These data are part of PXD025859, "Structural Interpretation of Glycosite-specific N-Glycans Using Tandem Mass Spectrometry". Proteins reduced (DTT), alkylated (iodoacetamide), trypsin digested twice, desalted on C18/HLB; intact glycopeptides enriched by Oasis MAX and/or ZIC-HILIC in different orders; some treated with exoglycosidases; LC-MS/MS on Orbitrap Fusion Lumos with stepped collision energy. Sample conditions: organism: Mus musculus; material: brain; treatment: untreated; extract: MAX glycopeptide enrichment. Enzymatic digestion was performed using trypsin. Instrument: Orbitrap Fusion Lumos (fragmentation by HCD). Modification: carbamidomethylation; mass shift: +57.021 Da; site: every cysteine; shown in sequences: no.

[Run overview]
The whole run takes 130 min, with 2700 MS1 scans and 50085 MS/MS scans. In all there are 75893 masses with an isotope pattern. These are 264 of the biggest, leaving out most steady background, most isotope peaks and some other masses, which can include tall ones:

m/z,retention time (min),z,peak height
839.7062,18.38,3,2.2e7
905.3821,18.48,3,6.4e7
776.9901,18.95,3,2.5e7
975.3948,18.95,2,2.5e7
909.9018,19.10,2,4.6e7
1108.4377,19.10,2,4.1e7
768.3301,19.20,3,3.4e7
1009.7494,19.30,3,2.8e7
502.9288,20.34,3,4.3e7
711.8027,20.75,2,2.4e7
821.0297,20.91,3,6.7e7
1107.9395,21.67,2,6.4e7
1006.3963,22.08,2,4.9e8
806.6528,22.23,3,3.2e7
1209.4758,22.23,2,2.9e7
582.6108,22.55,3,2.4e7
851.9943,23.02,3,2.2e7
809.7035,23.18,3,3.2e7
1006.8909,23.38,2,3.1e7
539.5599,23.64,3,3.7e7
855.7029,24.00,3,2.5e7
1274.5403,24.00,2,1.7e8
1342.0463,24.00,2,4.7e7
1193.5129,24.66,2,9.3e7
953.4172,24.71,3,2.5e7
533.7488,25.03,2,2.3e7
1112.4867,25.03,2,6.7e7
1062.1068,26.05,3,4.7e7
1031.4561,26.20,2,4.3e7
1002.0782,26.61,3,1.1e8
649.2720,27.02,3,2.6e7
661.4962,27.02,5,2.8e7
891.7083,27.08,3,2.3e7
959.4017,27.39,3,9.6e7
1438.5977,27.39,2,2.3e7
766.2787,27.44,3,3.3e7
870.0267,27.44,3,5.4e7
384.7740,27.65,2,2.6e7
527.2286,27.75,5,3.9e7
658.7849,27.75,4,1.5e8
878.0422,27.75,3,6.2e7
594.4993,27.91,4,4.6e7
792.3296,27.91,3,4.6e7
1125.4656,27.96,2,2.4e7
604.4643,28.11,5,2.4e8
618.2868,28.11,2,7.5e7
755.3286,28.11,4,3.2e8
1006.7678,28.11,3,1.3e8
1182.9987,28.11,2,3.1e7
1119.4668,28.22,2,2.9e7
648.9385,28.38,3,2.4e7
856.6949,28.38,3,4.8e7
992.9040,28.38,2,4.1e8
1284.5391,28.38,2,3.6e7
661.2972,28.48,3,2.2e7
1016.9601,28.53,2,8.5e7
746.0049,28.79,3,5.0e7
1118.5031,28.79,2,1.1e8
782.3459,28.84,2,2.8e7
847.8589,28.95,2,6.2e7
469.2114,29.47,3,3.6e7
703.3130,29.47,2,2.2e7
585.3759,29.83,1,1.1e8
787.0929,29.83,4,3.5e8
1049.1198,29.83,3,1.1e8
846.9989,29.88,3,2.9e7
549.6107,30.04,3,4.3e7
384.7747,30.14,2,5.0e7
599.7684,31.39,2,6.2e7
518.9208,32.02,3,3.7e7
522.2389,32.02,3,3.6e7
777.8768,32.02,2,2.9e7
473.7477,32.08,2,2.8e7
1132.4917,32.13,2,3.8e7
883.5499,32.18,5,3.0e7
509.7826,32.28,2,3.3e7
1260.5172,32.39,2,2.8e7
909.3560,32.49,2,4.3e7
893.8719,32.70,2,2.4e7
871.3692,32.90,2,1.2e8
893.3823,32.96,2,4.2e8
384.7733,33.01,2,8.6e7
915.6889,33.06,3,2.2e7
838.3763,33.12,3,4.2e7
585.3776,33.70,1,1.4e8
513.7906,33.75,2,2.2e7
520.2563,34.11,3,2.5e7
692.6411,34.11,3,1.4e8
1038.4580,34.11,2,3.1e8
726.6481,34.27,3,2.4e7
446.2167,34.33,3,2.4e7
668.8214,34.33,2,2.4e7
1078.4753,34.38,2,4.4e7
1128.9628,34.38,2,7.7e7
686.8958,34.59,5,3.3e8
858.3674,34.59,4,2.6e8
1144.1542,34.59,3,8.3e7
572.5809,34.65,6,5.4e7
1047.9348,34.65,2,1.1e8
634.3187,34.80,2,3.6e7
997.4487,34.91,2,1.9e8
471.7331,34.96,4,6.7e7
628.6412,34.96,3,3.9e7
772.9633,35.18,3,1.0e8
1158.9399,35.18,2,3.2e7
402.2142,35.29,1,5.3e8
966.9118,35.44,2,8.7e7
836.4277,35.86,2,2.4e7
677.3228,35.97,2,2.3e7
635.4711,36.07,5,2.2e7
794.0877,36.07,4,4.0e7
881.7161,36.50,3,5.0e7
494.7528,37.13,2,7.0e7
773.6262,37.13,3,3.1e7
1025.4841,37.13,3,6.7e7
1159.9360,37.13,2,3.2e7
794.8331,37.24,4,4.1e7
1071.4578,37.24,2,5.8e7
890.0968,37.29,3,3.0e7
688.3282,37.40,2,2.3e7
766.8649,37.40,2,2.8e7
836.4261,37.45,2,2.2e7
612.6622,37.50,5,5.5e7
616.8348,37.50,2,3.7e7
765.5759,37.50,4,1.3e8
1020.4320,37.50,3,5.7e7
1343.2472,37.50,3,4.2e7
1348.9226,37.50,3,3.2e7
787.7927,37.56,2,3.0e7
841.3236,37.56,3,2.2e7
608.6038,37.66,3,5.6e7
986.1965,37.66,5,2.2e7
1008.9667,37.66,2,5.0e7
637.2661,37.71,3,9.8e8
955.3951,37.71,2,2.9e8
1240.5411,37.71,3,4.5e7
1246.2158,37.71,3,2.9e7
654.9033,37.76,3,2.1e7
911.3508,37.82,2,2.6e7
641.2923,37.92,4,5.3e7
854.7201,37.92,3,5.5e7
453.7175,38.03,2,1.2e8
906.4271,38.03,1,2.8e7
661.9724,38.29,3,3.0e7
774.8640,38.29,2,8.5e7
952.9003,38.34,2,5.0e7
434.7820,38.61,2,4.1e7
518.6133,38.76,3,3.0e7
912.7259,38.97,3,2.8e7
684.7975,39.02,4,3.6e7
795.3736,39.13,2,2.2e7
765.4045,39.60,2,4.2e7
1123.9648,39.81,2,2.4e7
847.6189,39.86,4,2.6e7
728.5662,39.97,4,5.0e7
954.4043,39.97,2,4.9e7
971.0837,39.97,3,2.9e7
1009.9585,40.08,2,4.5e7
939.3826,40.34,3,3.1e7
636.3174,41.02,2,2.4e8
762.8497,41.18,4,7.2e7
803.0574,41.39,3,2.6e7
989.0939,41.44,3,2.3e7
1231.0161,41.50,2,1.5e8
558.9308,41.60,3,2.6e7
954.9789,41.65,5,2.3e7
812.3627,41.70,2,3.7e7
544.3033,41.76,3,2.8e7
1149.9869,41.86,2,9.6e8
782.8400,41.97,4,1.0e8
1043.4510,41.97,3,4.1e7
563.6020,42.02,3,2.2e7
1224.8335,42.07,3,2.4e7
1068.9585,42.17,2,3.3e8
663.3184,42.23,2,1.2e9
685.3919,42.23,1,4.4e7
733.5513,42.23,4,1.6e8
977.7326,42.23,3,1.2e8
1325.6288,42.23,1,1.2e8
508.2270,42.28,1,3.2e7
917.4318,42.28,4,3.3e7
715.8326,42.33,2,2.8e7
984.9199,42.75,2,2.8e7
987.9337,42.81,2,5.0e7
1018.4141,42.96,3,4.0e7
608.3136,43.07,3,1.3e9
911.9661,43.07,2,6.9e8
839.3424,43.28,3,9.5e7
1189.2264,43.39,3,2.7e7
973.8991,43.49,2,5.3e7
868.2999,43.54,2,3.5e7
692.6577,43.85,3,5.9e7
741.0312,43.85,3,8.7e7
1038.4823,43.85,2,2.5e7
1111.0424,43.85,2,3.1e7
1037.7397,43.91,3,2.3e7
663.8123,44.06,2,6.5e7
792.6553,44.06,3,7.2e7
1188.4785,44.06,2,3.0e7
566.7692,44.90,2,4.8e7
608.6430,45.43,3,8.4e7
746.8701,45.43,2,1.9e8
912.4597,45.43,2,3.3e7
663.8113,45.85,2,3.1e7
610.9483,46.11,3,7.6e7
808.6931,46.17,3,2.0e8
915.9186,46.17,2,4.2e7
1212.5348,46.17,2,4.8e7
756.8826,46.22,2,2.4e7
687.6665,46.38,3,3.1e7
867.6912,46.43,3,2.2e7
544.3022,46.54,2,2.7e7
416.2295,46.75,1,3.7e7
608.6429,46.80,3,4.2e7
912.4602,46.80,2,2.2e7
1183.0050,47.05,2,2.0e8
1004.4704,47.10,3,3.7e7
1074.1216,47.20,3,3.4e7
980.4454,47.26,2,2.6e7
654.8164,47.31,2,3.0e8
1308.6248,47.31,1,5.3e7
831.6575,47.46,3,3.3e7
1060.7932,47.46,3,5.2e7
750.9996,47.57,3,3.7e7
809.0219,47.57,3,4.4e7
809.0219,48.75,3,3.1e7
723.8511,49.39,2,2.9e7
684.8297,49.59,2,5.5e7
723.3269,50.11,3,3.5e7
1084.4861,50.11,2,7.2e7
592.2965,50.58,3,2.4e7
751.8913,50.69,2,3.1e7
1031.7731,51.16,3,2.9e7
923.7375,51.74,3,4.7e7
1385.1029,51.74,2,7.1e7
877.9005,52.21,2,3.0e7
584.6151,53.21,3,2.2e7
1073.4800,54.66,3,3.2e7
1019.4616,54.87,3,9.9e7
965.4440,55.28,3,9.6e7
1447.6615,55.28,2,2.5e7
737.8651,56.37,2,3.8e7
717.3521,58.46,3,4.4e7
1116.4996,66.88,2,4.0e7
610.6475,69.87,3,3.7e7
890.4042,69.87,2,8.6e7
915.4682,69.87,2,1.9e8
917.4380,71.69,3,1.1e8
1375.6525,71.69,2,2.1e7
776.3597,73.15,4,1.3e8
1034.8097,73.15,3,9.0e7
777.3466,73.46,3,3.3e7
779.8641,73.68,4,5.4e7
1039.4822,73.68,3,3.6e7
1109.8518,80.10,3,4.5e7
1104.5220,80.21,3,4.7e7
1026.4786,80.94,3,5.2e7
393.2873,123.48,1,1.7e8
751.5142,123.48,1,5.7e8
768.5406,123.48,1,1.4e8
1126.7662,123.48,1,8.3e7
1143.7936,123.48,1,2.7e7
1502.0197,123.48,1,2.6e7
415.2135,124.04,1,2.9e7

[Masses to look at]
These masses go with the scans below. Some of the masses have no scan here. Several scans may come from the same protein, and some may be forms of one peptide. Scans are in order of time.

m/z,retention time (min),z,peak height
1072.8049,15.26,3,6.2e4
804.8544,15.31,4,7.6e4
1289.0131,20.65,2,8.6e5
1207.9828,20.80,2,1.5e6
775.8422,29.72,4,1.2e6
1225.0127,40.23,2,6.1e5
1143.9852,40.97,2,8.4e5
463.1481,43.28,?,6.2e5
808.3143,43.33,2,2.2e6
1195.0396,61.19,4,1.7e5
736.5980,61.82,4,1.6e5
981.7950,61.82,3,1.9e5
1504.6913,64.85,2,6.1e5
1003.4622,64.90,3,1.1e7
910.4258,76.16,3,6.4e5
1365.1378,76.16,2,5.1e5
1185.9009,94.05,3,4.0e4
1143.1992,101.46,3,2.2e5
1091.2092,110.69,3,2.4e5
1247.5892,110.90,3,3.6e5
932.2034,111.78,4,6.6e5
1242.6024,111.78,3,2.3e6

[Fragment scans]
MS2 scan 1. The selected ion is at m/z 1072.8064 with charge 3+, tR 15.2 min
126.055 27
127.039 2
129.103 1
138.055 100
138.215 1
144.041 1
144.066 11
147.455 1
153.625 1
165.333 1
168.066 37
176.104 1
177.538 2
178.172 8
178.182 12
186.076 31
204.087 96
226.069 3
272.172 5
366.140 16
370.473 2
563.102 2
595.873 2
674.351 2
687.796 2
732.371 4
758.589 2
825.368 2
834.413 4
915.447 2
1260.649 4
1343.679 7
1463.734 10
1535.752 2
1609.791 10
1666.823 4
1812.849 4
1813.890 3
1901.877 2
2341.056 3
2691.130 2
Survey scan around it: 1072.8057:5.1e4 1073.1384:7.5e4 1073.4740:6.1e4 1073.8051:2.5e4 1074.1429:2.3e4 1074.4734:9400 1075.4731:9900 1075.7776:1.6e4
Explained peaks: {"y2 +PR": 272.172, "b2 2+ +KK": 129.103, "b6": 674.351, "HexNAc fragment": 138.055, "HexNAc fragment": 144.066, "HexNAc-2H2O": 168.066, "HexNAc-H2O": 186.076, "HexNAc": 204.087, "HexHexNAc": 366.140, "Y1 2+": 732.371, "Y0": 1260.649, "Y1": 1463.734, "Y1+Fuc": 1609.791, "Y2": 1666.823, "Y2+Fuc": 1812.849}
Interpretation: KKSNESVSEPR plus an N-glycan near 1956 Da; its composition is open
Estimated probability: 90%
Close rivals: none in contention

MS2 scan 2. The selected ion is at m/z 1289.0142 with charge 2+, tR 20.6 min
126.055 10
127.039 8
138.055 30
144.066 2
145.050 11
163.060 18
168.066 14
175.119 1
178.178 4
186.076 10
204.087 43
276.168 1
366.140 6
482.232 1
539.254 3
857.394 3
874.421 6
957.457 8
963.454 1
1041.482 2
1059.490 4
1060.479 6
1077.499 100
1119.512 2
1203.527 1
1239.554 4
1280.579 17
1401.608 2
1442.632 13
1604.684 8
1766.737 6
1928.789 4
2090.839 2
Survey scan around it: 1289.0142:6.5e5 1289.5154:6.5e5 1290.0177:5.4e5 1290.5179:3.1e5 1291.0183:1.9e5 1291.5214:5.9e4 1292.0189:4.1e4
Explained peaks: {"y1 +R": 175.119, "y2 +T": 276.168, "HexNAc fragment": 138.055, "HexNAc fragment": 144.066, "HexNAc-2H2O": 168.066, "HexNAc-H2O": 186.076, "HexNAc": 204.087, "HexHexNAc": 366.140, "Y1 2+": 539.254, "Y0": 874.421, "Y1": 1077.499, "Y2": 1280.579, "Y3": 1442.632, "Y4": 1604.684, "Y5": 1766.737}
Interpretation: NPCNITR plus an N-glycan near 1703 Da; its composition is open
Estimated probability: 90%
Close rivals: none in contention

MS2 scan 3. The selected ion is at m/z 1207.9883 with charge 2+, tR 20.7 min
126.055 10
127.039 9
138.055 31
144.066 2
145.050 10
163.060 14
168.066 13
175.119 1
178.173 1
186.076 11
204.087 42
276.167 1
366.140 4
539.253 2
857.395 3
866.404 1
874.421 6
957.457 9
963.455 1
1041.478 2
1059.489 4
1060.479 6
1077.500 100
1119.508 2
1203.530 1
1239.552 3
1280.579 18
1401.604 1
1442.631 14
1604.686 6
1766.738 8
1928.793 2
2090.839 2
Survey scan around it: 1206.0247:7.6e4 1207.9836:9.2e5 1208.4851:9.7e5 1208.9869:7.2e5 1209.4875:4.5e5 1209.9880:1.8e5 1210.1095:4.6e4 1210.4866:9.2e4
Explained peaks: {"y1 +R": 175.119, "y2 +T": 276.167, "HexNAc fragment": 138.055, "HexNAc fragment": 144.066, "HexNAc-2H2O": 168.066, "HexNAc-H2O": 186.076, "HexNAc": 204.087, "HexHexNAc": 366.140, "Y1 2+": 539.253, "Y0": 874.421, "Y1": 1077.500, "Y2": 1280.579, "Y3": 1442.631, "Y4": 1604.686, "Y5": 1766.738}
Interpretation: NPCNITR carrying about 1541 Da of N-glycan of unsettled composition
Estimated probability: 90%
Close rivals: none in contention

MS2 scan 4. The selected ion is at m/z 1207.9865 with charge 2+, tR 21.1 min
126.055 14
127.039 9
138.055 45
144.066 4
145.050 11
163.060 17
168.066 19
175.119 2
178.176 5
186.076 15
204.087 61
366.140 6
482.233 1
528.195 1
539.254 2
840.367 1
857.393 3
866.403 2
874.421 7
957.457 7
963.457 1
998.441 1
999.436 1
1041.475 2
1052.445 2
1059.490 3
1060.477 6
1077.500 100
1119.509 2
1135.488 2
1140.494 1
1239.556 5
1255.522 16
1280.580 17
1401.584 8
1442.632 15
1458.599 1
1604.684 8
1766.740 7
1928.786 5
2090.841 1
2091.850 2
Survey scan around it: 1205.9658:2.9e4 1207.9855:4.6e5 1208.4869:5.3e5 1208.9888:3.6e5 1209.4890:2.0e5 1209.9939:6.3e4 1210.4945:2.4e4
Explained peaks: -
Interpretation: not identified

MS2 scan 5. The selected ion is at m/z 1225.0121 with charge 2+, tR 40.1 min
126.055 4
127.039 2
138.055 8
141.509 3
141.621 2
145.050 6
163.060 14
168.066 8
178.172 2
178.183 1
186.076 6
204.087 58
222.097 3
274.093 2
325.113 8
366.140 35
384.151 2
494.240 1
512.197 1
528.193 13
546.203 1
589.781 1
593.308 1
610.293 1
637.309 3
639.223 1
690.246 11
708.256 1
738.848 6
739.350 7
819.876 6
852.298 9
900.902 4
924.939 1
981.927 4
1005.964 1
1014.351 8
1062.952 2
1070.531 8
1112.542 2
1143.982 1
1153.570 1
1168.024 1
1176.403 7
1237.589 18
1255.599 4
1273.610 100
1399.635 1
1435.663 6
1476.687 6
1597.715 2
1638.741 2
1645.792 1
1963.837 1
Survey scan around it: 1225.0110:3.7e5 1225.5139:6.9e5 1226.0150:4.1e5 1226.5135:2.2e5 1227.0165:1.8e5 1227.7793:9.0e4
Explained peaks: {"y4": 494.240, "y5 +V": 593.308, "HexNAc fragment": 138.055, "HexNAc-2H2O": 168.066, "HexNAc-H2O": 186.076, "HexNAc": 204.087, "HexHexNAc": 366.140, "Hex2HexNAc": 528.193, "Y1 2+": 637.309, "Y2 2+": 738.848, "Y3 2+": 819.876, "Y4 2+": 900.902, "Y5 2+": 981.927, "Y0": 1070.531, "Y1": 1273.610, "Y2": 1476.687, "Y3": 1638.741, "Y2 2+ iso1": 739.350}
Interpretation: NYTVVMSTR, glycosylated (about 1378 Da of glycan, composition uncertain)
Estimated probability: 90%
Close rivals: none in contention

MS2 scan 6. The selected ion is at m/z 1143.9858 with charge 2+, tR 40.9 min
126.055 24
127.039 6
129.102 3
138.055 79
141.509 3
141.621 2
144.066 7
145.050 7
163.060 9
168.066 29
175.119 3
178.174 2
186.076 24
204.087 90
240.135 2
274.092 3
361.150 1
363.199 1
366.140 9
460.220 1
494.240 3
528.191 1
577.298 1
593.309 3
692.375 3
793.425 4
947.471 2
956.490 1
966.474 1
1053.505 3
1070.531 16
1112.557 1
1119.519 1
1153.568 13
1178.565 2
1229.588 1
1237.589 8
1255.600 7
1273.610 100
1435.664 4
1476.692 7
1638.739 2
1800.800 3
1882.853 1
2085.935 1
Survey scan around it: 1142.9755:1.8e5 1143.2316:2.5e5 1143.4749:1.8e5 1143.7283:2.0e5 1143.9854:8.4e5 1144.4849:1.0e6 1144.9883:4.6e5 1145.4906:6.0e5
Explained peaks: {"y1 +R": 175.119, "y3 +ST": 363.199, "y4 +M": 494.240, "y5 +V": 593.309, "y6 +V": 692.375, "y7 +T": 793.425, "y8 +Y": 956.490, "b5": 577.298, "b3-H2O": 361.150, "b4-H2O": 460.220, "HexNAc fragment": 138.055, "HexNAc fragment": 144.066, "HexNAc-2H2O": 168.066, "HexNAc-H2O": 186.076, "HexNAc": 204.087, "HexHexNAc": 366.140, "Hex2HexNAc": 528.191, "Y0": 1070.531, "Y1": 1273.610, "Y2": 1476.692, "Y3": 1638.739, "Y4": 1800.800}
Interpretation: N(HexNAc2Hex5)YTVVMSTR
Estimated probability: 90%
Close rivals: none in contention

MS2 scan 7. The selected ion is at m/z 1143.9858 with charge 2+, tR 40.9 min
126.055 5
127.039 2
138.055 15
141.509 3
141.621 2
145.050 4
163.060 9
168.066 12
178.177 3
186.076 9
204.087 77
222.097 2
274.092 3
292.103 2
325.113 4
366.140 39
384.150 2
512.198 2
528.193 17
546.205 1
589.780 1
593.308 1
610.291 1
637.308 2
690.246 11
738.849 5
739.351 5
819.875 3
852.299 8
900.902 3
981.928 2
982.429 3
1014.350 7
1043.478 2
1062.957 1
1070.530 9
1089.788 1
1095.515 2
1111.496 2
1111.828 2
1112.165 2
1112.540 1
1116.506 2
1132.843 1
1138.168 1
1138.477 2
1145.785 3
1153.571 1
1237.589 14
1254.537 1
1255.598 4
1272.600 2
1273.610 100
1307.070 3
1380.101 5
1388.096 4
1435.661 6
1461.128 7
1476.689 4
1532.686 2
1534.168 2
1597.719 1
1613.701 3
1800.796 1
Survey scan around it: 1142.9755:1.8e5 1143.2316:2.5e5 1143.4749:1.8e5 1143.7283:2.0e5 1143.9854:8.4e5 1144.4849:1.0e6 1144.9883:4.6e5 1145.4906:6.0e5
Explained peaks: -
Interpretation: no peptide assigned

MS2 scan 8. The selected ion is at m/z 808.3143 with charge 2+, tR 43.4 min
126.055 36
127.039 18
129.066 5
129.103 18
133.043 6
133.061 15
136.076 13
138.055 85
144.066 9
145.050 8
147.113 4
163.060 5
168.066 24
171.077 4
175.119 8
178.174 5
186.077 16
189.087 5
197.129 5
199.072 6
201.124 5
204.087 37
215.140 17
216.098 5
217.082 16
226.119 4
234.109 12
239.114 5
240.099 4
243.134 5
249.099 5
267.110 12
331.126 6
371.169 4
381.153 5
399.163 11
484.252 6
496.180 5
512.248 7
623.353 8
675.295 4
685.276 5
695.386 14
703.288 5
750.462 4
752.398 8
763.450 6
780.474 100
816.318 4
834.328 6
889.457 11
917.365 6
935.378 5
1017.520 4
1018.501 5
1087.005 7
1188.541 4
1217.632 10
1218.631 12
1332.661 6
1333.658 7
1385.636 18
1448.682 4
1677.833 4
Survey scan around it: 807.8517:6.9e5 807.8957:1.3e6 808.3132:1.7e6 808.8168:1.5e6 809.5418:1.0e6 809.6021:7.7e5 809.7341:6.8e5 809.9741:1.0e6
Explained peaks: {"y1 +N": 133.061, "y2 +T": 234.109, "b2 +EI": 243.134, "b5 +YCH": 703.288, "b6 +M": 834.328, "b7 +T": 935.378, "y2-H2O": 216.098, "y2-NH3": 217.082, "y3-H2O": 331.126, "b5-H2O": 685.276, "b6-H2O": 816.318, "b7-H2O": 917.365, "a2": 215.140, "a5": 675.295, "imm C(cam)": 133.043, "imm Y": 136.076}
Interpretation: EIYCHMTCATDTN
Estimated probability: 99%
Close rivals: none in contention

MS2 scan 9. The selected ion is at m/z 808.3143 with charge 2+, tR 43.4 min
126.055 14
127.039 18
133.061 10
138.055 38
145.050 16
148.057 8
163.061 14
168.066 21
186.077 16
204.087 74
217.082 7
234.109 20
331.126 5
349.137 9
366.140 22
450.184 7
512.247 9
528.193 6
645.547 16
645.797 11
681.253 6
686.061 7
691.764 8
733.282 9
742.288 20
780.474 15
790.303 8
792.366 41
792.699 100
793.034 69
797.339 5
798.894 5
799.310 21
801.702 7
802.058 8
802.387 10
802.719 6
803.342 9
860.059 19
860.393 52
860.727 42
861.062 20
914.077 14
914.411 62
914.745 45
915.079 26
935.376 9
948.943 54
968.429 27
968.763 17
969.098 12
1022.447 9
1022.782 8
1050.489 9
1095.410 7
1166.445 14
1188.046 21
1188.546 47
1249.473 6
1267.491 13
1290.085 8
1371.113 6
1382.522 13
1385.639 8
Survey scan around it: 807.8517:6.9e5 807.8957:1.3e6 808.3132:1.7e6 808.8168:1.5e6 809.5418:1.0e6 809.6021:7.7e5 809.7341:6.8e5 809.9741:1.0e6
Same precursor as scan 8 and at about the same time. Shared peaks include that scan's b7, y1 and y2.
Explained peaks: {"y1 +N": 133.061, "y2 +T": 234.109, "y3 +D": 349.137, "y4 +T": 450.184, "y6 +CA": 681.253, "b7": 935.376, "b8 +C": 1095.410, "b9 +A": 1166.445, "b10 +T": 1267.491, "b11 +D": 1382.522, "b11 2+": 691.764, "b12 2+ +T": 742.288, "y2-NH3": 217.082, "y3-H2O": 331.126, "b10-H2O": 1249.473, "b12-H2O 2+": 733.282, "precursor-H2O 2+": 799.310}
Interpretation: EIYCHMTCATDTN
Estimated probability: 85%
Close rivals: none in contention

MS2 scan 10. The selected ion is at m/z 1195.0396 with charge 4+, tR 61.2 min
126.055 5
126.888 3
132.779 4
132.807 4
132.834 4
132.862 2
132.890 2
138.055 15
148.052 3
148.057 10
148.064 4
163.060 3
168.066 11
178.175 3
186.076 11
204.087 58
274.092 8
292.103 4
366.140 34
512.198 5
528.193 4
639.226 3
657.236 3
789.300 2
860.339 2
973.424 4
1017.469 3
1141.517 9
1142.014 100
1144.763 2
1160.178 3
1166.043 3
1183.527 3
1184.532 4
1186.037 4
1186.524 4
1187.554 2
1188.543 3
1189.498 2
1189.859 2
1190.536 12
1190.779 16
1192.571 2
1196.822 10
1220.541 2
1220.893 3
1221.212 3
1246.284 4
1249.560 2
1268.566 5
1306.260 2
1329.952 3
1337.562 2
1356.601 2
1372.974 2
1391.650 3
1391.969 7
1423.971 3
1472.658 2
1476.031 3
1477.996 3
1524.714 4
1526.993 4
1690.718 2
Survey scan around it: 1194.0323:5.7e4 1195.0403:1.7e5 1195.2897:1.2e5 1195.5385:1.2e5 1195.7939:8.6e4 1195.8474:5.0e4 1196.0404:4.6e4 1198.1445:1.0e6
Explained peaks: {"y18 2+": 1142.014, "b25 2+": 1472.658, "precursor-H2O 4+": 1190.536, "precursor-NH3 4+": 1190.779}
Interpretation: MYNDPKTSLEFYIDIHAHSTMMNGFMYGNIFEDEERFQR
Estimated probability: 60%
Close rivals: none in contention

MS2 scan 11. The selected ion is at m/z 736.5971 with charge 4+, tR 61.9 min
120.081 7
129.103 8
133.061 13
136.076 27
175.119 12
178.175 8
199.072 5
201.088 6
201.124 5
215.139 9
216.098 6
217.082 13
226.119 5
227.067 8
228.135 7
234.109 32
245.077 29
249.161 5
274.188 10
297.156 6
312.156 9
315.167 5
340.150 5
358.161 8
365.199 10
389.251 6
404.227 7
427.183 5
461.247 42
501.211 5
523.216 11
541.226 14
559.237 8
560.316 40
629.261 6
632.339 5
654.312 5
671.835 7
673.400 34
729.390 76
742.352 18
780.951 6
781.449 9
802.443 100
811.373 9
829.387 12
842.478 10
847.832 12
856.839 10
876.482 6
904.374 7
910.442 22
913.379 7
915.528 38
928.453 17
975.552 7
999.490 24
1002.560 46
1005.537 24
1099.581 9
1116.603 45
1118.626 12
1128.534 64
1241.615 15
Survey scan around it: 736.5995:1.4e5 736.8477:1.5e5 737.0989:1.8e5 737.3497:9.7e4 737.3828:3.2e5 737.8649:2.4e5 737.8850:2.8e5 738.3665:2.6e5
Explained peaks: {"y1 +R": 175.119, "y3 +IT": 389.251, "y5 +QD": 632.339, "y6 +P": 729.390, "y6 2+": 365.199, "y7 +I": 842.478, "y8 +Y": 1005.537, "y9 +I": 1118.626, "b15 2+": 856.839, "b16 2+ +I": 913.379, "b15-H2O 2+": 847.832, "b16-H2O 2+": 904.374, "HSFE internal": 501.211, "imm F": 120.081, "imm Y": 136.076}
Interpretation: KHSFEECCTSSSGQSIIYIPQDITR
Estimated probability: 90%
Close rivals: none in contention

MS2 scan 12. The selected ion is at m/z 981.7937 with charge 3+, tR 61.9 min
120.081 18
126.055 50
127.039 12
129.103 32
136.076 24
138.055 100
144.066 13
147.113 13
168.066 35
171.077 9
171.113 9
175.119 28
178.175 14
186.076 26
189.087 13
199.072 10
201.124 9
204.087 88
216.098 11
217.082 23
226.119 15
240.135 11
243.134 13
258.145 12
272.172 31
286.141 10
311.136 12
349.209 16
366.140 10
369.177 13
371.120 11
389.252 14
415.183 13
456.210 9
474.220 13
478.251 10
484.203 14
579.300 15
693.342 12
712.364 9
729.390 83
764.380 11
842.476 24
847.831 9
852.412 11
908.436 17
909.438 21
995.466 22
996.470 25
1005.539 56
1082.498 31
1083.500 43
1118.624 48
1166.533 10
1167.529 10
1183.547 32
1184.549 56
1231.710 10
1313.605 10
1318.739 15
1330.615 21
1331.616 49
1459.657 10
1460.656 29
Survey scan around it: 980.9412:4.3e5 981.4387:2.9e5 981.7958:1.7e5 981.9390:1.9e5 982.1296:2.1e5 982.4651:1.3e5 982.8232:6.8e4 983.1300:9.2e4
Same neutral mass as scan 11, in a different charge state and at about the same time. Recurring here: that scan's y1, y3, y6, y7, y8 and y9.
Explained peaks: {"y1 +R": 175.119, "y3 +IT": 389.252, "y6 +PQD": 729.390, "y7 +I": 842.476, "y8 +Y": 1005.539, "y9 +I": 1118.624, "y10 +I": 1231.710, "y11 +S": 1318.739, "y6-NH3": 712.364, "y23-H2O 2+": 1330.615, "b15-H2O 2+": 847.831, "imm F": 120.081, "imm Y": 136.076}
Interpretation: KHSFEECCTSSSGQSIIYIPQDITR
Estimated probability: 90%
Close rivals: none in contention
Probably mixed in: SENGLEFTSSGSANTETTK (2+, m/z 980.45): y1 147.113, b2 217.082, y3 349.209, y4 478.251, y5 579.300, y6 693.342, y7 764.380, y9 908.436, y10 995.466, y11 1082.498, y12 1183.547, y14 1459.657

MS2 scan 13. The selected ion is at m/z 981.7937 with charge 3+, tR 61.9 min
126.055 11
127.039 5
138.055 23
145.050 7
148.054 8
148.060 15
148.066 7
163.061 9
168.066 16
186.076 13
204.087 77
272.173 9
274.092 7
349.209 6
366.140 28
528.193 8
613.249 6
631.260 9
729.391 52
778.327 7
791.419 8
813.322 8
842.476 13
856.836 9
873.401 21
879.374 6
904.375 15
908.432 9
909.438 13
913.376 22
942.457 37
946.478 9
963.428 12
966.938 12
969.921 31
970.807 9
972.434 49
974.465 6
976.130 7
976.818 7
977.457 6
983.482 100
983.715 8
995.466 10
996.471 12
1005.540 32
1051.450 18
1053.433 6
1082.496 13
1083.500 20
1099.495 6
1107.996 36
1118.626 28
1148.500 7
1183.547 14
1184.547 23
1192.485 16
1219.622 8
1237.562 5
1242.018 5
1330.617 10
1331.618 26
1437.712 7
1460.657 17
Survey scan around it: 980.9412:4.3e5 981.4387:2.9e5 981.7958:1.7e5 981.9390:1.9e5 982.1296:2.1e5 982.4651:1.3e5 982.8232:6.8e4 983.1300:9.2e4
The same precursor as scan 12 and at about the same time. Recurring here: that scan's y6, y7, y8 and y9.
Explained peaks: {"y6": 729.391, "y7 +I": 842.476, "y8 +Y": 1005.540, "y9 +I": 1118.626, "b14 2+": 813.322, "b15 2+ +S": 856.836, "b16 2+ +I": 913.376, "b17 2+ +I": 969.921, "b18 2+ +Y": 1051.450, "b19 2+ +I": 1107.996, "y23-H2O 2+": 1330.617, "b16-H2O 2+": 904.375}
Interpretation: KHSFEECCTSSSGQSIIYIPQDITR
Estimated probability: 90%
Close rivals: none in contention
Probably mixed in: SENGLEFTSSGSANTETTK (2+, m/z 980.45): y3 349.209, y9 908.432, y10 995.466, y11 1082.496, y12 1183.547

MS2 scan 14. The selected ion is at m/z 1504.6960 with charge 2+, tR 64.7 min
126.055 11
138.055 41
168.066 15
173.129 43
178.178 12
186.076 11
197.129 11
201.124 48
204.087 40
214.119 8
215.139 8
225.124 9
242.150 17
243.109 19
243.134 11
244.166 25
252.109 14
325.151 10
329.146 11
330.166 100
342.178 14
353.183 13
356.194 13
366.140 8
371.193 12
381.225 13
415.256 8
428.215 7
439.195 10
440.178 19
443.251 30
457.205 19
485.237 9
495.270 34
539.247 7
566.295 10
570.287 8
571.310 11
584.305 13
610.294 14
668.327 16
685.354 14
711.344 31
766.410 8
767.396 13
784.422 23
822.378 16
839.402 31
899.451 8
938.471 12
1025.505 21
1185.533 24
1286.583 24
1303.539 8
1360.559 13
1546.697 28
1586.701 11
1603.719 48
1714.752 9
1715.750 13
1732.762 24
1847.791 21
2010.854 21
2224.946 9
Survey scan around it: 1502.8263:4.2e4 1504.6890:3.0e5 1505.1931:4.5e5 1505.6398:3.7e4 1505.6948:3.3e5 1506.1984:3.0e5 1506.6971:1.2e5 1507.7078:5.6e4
Explained peaks: {"y2 +PK": 244.166, "y3 +H": 381.225, "y4 +N": 495.270, "y5 +D": 610.294, "y6 +T": 711.344, "y7 +Q": 839.402, "y8 +V": 938.471, "y9 +S": 1025.505, "y10 +C": 1185.533, "y11 +T": 1286.583, "y13 +PY": 1546.697, "y14 +G": 1603.719, "y15 +E": 1732.762, "y16 +D": 1847.791, "y17 +Y": 2010.854, "y19 +DV": 2224.946, "b2 +SI": 201.124, "b3 +E": 330.166, "b4 +I": 443.251, "b5 +Q": 571.310, "b6 +N": 685.354, "b7 +V": 784.422, "b8 +D": 899.451, "y7-NH3": 822.378, "y14-NH3": 1586.701, "y15-H2O": 1714.752, "y15-NH3": 1715.750, "b6-NH3": 668.327, "b7-H2O": 766.410, "b7-NH3": 767.396, "a2": 173.129, "a4": 415.256, "NV internal": 214.119, "IE-CO internal": 215.139, "IE-H2O internal": 225.124, "IQ internal": 242.150, "QN internal": 243.109, "IE internal": 243.134, "NH internal": 252.109, "NVD internal": 329.146, "QNV internal": 342.178, "EIQ-H2O internal": 353.183, "IQN internal": 356.194, "EIQ internal": 371.193, "NVDV internal": 428.215, "QNVD internal": 457.205, "EIQN internal": 485.237}
Interpretation: SIEIQNVDVYDEGPYTCSVQTDNHPK
Estimated probability: 99%
Close rivals: none in contention

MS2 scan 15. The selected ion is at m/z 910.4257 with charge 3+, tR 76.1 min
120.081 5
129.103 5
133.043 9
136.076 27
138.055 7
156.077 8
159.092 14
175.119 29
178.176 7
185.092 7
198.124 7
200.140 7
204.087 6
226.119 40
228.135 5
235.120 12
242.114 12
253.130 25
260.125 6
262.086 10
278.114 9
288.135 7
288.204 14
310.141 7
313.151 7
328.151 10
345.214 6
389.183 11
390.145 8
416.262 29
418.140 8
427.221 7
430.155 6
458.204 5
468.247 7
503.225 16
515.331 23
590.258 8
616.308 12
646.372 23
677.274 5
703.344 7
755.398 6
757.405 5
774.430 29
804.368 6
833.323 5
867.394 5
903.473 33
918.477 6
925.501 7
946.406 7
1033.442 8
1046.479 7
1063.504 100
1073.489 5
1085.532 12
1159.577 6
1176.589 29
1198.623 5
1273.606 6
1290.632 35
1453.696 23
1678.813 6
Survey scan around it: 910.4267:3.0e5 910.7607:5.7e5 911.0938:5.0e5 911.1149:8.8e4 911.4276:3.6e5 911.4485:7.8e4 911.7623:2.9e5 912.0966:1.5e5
Explained peaks: {"y1 +R": 175.119, "y2 +I": 288.204, "y3 +Q": 416.262, "y4 +V": 515.331, "y5 +M": 646.372, "y6 +Q": 774.430, "y7 +E": 903.473, "y8 +C": 1063.504, "y9 +I": 1176.589, "y10 +N": 1290.632, "y11 +Y": 1453.696, "y13 +PQ": 1678.813, "b2 +WT": 288.135, "b5 +CTQ": 677.274, "y6-NH3": 757.405, "y8-NH3": 1046.479, "y10-NH3": 1273.606, "b3-H2O": 430.155, "b7-H2O": 833.323, "b8-H2O": 946.406, "b9-H2O": 1033.442, "SP internal": 185.092, "PQ-CO internal": 198.124, "NI-CO internal": 200.140, "PQ internal": 226.119, "NI internal": 228.135, "TC internal": 262.086, "YN internal": 278.114, "SPQ internal": 313.151, "PQY internal": 389.183, "CTQ internal": 390.145, "CEQ internal": 418.140, "PQYN internal": 503.225, "PQYNI internal": 616.308, "imm C(cam)": 133.043, "imm Y": 136.076, "imm W": 159.092}
Interpretation: WTCTQSSISPQYNICEQMVQIR
Estimated probability: 99%
Close rivals: none in contention

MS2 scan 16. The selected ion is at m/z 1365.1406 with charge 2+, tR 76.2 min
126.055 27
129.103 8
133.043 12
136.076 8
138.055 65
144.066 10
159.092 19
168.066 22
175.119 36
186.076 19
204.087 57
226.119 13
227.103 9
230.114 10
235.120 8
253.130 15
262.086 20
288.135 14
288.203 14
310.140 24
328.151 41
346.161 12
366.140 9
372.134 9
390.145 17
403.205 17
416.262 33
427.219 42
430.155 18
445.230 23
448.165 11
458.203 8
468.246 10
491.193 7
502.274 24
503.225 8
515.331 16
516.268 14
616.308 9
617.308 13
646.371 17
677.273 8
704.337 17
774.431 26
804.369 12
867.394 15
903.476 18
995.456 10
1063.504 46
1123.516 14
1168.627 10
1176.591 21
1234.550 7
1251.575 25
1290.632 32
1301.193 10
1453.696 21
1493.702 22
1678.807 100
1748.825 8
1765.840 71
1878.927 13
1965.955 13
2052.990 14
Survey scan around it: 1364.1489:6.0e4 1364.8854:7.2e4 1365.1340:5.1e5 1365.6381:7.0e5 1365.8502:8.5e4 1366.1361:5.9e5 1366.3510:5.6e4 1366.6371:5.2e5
The same neutral mass as scan 15, at another charge and at about the same time. Recurring here: that scan's y5, y6, y7, y8, y9, y10, y11 and y13.
Explained peaks: {"y1 +R": 175.119, "y2 +I": 288.203, "y3 +Q": 416.262, "y4 +V": 515.331, "y5 +M": 646.371, "y6 +Q": 774.431, "y7 +E": 903.476, "y8 +C": 1063.504, "y9 +I": 1176.591, "y10 +N": 1290.632, "y11 +Y": 1453.696, "y13 +PQ": 1678.807, "y14 +S": 1765.840, "y15 +I": 1878.927, "y16 +S": 1965.955, "y17 +S": 2052.990, "b2 +WT": 288.135, "b3 +C": 448.165, "b5 +TQ": 677.273, "y14-NH3": 1748.825, "b3-H2O": 430.155, "PQ internal": 226.119, "TQ internal": 230.114, "TC internal": 262.086, "CTQ-H2O internal": 372.134, "CTQ internal": 390.145, "TCTQ internal": 491.193, "PQYN internal": 503.225, "PQYNI internal": 616.308, "imm C(cam)": 133.043, "imm Y": 136.076, "imm W": 159.092}
Interpretation: WTCTQSSISPQYNICEQMVQIR
Estimated probability: 99%
Close rivals: none in contention

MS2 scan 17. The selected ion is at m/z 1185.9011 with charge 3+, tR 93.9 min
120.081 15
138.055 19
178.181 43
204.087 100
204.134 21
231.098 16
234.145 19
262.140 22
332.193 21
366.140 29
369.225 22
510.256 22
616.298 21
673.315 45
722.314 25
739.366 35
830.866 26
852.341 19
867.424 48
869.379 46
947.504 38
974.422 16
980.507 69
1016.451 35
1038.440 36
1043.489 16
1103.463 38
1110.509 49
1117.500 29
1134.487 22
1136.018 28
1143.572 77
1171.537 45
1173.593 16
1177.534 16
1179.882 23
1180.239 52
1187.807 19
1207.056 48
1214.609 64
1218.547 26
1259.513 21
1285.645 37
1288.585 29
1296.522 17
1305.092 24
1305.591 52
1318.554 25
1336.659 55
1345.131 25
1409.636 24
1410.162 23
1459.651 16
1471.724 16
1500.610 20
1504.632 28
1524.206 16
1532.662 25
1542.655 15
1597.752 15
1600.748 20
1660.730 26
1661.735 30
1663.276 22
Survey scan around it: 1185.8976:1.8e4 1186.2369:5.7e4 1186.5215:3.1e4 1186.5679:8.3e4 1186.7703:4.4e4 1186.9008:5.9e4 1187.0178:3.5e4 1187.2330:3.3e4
Explained peaks: {"y2 +SK": 234.145, "y4 +FE": 510.256, "y6 +TQ": 739.366, "y7 +Q": 867.424, "y8 +I": 980.507, "y9 +Y": 1143.572, "y10 +A": 1214.609, "y11 +A": 1285.645, "y13 +DA": 1471.724, "y14 +E": 1600.748, "y20 2+": 1110.509, "y23 2+ +PEY": 1305.092, "b8": 947.504, "b10 +PE": 1173.593, "b11 +Y": 1336.659, "b20 2+": 1136.018, "b21 2+ +A": 1171.537, "b22 2+ +A": 1207.056, "b23 2+ +Y": 1288.585, "b24 2+ +I": 1345.131, "precursor-H2O 3+": 1179.882, "imm F": 120.081, "y23 2+ iso1": 1305.591}
Interpretation: KSPLTICFPEYPGSNTYEDAAAYIQTQFESK
Estimated probability: 90%
Close rivals: none in contention

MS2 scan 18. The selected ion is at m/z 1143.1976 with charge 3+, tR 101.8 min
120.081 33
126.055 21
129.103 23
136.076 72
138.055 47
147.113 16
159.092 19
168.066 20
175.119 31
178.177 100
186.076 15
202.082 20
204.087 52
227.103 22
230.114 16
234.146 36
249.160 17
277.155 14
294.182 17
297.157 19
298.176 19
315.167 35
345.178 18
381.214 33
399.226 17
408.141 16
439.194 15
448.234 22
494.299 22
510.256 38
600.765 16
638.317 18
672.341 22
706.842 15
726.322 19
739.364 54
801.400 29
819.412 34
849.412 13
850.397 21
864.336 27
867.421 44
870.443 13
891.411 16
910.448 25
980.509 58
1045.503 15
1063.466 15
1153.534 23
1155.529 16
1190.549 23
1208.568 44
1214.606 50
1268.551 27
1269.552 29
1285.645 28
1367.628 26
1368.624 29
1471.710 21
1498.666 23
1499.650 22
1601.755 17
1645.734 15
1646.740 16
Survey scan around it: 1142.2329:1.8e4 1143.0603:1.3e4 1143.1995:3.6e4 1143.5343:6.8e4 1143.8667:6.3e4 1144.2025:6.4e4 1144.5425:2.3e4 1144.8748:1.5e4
Relative to scan 17, the neutral mass is about 128.11 Da lighter. Recurring here: that scan's y2, y4, y6, y7, y8, y10, y11 and y13. Shifted by that mass: scan 17's b8 to 819.412 (b7 here), b10 to 1045.503 (b9 here), b11 to 1208.568 (b10 here).
Explained peaks: {"y1 +K": 147.113, "y2 +S": 234.146, "y4 +FE": 510.256, "y5 +Q": 638.317, "y6 +T": 739.364, "y7 +Q": 867.421, "y8 +I": 980.509, "y10 +AY": 1214.606, "y11 +A": 1285.645, "y13 +DA": 1471.710, "b3 +SPL": 298.176, "b4 +T": 399.226, "b6 +IC": 672.341, "b7 +F": 819.412, "b9 +PE": 1045.503, "b10 +Y": 1208.568, "y1-H2O": 129.103, "y3-H2O": 345.178, "y7-H2O": 849.412, "y7-NH3": 850.397, "b4-H2O": 381.214, "b5-H2O": 494.299, "b7-H2O": 801.400, "b10-H2O": 1190.549, "b15-H2O": 1646.740, "SN internal": 202.082, "PE internal": 227.103, "QT internal": 230.114, "YI-CO internal": 249.160, "YI internal": 277.155, "YED internal": 408.141, "imm F": 120.081, "imm Y": 136.076}
Interpretation: SPLTICFPEYPGSNTYEDAAAYIQTQFESK
Estimated probability: 99%
Close rivals: none in contention

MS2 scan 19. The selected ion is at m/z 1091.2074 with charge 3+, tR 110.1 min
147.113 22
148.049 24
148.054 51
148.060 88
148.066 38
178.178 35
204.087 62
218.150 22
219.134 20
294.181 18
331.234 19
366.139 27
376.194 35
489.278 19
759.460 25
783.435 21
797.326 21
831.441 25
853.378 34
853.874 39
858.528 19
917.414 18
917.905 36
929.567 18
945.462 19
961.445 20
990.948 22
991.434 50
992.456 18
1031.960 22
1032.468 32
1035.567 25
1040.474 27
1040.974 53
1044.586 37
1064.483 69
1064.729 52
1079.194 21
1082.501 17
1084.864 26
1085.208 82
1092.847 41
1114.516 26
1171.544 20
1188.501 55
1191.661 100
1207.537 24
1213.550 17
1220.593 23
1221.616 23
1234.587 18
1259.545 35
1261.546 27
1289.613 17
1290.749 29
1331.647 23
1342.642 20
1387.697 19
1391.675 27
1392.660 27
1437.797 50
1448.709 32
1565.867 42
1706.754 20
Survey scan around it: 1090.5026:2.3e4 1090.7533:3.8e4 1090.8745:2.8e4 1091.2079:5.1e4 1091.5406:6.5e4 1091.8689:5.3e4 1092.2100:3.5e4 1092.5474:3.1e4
Explained peaks: {"y1 +K": 147.113, "y2 +A": 218.150, "y3 +I": 331.234, "y7": 759.460, "y8 +V": 858.528, "y9 +A": 929.567, "y10 +D": 1044.586, "y11 +F": 1191.661, "y12 +V": 1290.749, "y13 +F": 1437.797, "y14 +Q": 1565.867, "y14 2+": 783.435, "b14 2+": 797.326, "b15 +I": 1706.754, "b15 2+": 853.874, "b16 2+ +Q": 917.905, "b17 2+ +F": 991.434, "b18 2+ +V": 1040.974, "b19 2+ +F": 1114.516, "b21 2+ +DA": 1207.537, "b18-H2O 2+": 1031.960, "b18-NH3 2+": 1032.468, "precursor-H2O 3+": 1085.208}
Interpretation: EVYSHVTCATDTN(deam)NIQFVFDAVTDVIIAK
Estimated probability: 55%
Close rivals: EVYSHVTCATDTNN(deam)IQFVFDAVTDVIIAK, 20%
Localization is not certain.

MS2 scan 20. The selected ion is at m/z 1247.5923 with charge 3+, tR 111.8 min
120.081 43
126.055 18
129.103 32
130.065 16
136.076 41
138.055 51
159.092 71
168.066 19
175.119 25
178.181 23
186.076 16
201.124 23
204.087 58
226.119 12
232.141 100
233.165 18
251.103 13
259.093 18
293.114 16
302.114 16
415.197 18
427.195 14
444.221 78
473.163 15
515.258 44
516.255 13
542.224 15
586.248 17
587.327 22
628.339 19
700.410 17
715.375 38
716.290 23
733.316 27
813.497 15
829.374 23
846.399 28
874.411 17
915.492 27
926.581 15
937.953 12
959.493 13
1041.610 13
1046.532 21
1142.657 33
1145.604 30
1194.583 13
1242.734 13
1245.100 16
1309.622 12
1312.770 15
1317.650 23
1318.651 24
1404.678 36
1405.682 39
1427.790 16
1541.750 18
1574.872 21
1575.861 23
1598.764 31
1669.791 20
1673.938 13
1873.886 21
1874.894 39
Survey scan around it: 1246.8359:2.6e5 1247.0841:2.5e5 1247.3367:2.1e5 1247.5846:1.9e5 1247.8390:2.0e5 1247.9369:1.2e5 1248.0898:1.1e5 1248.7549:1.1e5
Explained peaks: {"y1 +R": 175.119, "y5": 587.327, "y6 +I": 700.410, "y7 +I": 813.497, "y8 +I": 926.581, "y9 +D": 1041.610, "y10 +T": 1142.657, "y12 +AV": 1312.770, "y13 +D": 1427.790, "y14 +F": 1574.872, "y15 +V": 1673.938, "imm F": 120.081, "imm Y": 136.076}
Interpretation: EIYCHM(ox)TCATDTNNIQVVFDAVTDIIIANNLR
Estimated probability: 90%
Close rivals: none in contention

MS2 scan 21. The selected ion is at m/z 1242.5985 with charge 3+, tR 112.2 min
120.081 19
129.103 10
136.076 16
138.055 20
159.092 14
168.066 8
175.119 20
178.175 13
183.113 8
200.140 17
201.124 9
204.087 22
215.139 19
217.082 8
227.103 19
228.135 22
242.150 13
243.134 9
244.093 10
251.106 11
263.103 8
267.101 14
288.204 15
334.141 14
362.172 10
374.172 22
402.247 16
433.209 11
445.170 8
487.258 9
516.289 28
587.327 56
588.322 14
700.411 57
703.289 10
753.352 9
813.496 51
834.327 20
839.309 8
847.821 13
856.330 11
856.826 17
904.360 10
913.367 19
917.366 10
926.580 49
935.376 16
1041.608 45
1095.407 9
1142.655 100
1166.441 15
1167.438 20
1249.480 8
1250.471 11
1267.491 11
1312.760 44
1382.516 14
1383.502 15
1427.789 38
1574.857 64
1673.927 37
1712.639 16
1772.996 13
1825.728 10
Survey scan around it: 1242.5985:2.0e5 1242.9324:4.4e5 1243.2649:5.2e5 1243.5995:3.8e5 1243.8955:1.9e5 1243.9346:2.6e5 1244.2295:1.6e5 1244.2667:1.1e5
Against scan 20, the neutral mass is about 14.98 Da lighter. Shared peaks include that scan's y7, y8, y9, y10, y12, y13, y14 and y15.
Explained peaks: {"y1 +R": 175.119, "y2 +L": 288.204, "y3 +N": 402.247, "y4 +N": 516.289, "y5 +A": 587.327, "y6 +I": 700.411, "y7 +I": 813.496, "y8 +I": 926.580, "y9 +D": 1041.608, "y10 +T": 1142.655, "y12 +AV": 1312.760, "y13 +D": 1427.789, "y14 +F": 1574.857, "y15 +V": 1673.927, "y16 +V": 1772.996, "b2 +EI": 243.134, "b5 +YCH": 703.289, "b6 +M": 834.327, "b7 +T": 935.376, "b8 +C": 1095.407, "b9 +A": 1166.441, "b10 +T": 1267.491, "b11 +D": 1382.516, "b14 +TNN(deam)": 1712.639, "b14 2+": 856.826, "b15 +I": 1825.728, "b15 2+": 913.367, "b7-H2O": 917.366, "b10-H2O": 1249.480, "b14-H2O 2+": 847.821, "b15-H2O 2+": 904.360, "a2": 215.139, "VT-H2O internal": 183.113, "QV-CO internal": 200.140, "VT internal": 201.124, "TD internal": 217.082, "QV internal": 228.135, "IQ internal": 242.150, "FD internal": 263.103, "FDA internal": 334.141, "VFD internal": 362.172, "VFDA internal": 433.209, "imm F": 120.081, "imm Y": 136.076, "b9 iso1": 1167.438}
Interpretation: EIYCHMTCATDTNN(deam)IQVVFDAVTDIIIANNLR
Estimated probability: 50%
Close rivals: EIYCHMTCATDTN(deam)NIQVVFDAVTDIIIANNLR, 40%
Localization is not certain.

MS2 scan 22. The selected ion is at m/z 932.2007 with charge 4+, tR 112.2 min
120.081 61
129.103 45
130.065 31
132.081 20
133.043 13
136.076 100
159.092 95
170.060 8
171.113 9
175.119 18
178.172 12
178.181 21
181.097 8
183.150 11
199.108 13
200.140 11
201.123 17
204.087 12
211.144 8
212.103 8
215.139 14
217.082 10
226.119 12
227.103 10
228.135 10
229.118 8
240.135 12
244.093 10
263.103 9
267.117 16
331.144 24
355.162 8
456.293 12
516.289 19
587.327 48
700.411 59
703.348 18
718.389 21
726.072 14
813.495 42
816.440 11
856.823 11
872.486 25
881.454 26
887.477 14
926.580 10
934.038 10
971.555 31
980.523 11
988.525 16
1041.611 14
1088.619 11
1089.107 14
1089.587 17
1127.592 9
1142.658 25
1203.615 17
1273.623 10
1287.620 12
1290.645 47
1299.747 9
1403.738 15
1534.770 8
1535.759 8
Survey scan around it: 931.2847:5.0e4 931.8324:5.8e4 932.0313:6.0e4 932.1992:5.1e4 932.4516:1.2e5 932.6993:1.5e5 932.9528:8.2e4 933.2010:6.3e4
Explained peaks: {"y1 +R": 175.119, "y4 +NNL": 516.289, "y5 +A": 587.327, "y6 +I": 700.411, "y7 +I": 813.495, "y8 +I": 926.580, "y9 +D": 1041.611, "y10 +T": 1142.658, "b14 2+": 856.823, "a2": 215.139, "imm F": 120.081, "imm C(cam)": 133.043, "imm Y": 136.076}
Interpretation: EIYCHMTCATDTNN(deam)IQVVFDAVTDIIIANNLR
Estimated probability: 40%
Close rivals: EIYCHMTCATDTN(deam)NIQVVFDAVTDIIIANNLR, 35%
Localization is not certain.

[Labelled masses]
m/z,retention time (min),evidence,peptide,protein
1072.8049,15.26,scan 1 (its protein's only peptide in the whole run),"KKSNESVSEPR, glycosylated (about 1956 Da of glycan, composition uncertain)",Slc39a6 (rests on one peptide)
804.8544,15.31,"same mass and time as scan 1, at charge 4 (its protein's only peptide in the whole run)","KKSNESVSEPR with an N-glycan of about 1956 Da, composition not settled",Slc39a6 (rests on one peptide)
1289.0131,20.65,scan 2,NPCNITR plus an N-glycan near 1703 Da; its composition is open,Cd38
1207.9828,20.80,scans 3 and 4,"NPCNITR, glycosylated (about 1541 Da of glycan, composition uncertain)",Cd38
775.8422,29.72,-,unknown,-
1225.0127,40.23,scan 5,"NYTVVMSTR, glycosylated (about 1378 Da of glycan, composition uncertain)",Epdr1
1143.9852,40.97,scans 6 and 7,N(HexNAc2Hex5)YTVVMSTR,Epdr1
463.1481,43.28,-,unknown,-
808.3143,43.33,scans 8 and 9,EIYCHMTCATDTN,Gnao1
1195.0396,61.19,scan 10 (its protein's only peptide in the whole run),MYNDPKTSLEFYIDIHAHSTMMNGFMYGNIFEDEERFQR (uncertain),"Agbl4, if the peptide is right (rests on one peptide)"
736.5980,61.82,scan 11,KHSFEECCTSSSGQSIIYIPQDITR,Inpp4a
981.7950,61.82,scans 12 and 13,KHSFEECCTSSSGQSIIYIPQDITR,Inpp4a
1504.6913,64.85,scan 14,SIEIQNVDVYDEGPYTCSVQTDNHPK,Ntm
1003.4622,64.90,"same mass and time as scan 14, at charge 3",SIEIQNVDVYDEGPYTCSVQTDNHPK,Ntm
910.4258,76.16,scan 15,WTCTQSSISPQYNICEQMVQIR,Cyfip2
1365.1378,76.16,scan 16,WTCTQSSISPQYNICEQMVQIR,Cyfip2
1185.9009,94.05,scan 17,KSPLTICFPEYPGSNTYEDAAAYIQTQFESK,Gnao1
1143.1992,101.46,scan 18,SPLTICFPEYPGSNTYEDAAAYIQTQFESK,Gnao1
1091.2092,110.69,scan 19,EVYSHVTCATDTN(deam)NIQFVFDAVTDVIIAK (uncertain),"a variant or close relative of Gnao1, if the peptide is right"
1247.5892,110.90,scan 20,EIYCHM(ox)TCATDTNNIQVVFDAVTDIIIANNLR,Gnao1
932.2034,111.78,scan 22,EIYCHMTCATDTNN(deam)IQVVFDAVTDIIIANNLR (only a guess),"Gnao1, if the peptide is right"
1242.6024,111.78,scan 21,EIYCHMTCATDTNN(deam)IQVVFDAVTDIIIANNLR (site uncertain),Gnao1

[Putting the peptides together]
- Scans 8, 9, 17, 18, 20 and 21: 4 peptides of Guanine nucleotide-binding protein G(o) subunit alpha (Gnao1, P18872). These scans cover residues 281-311 and 318-349 of its 354 residues. Scans 19 and 22 may belong here too.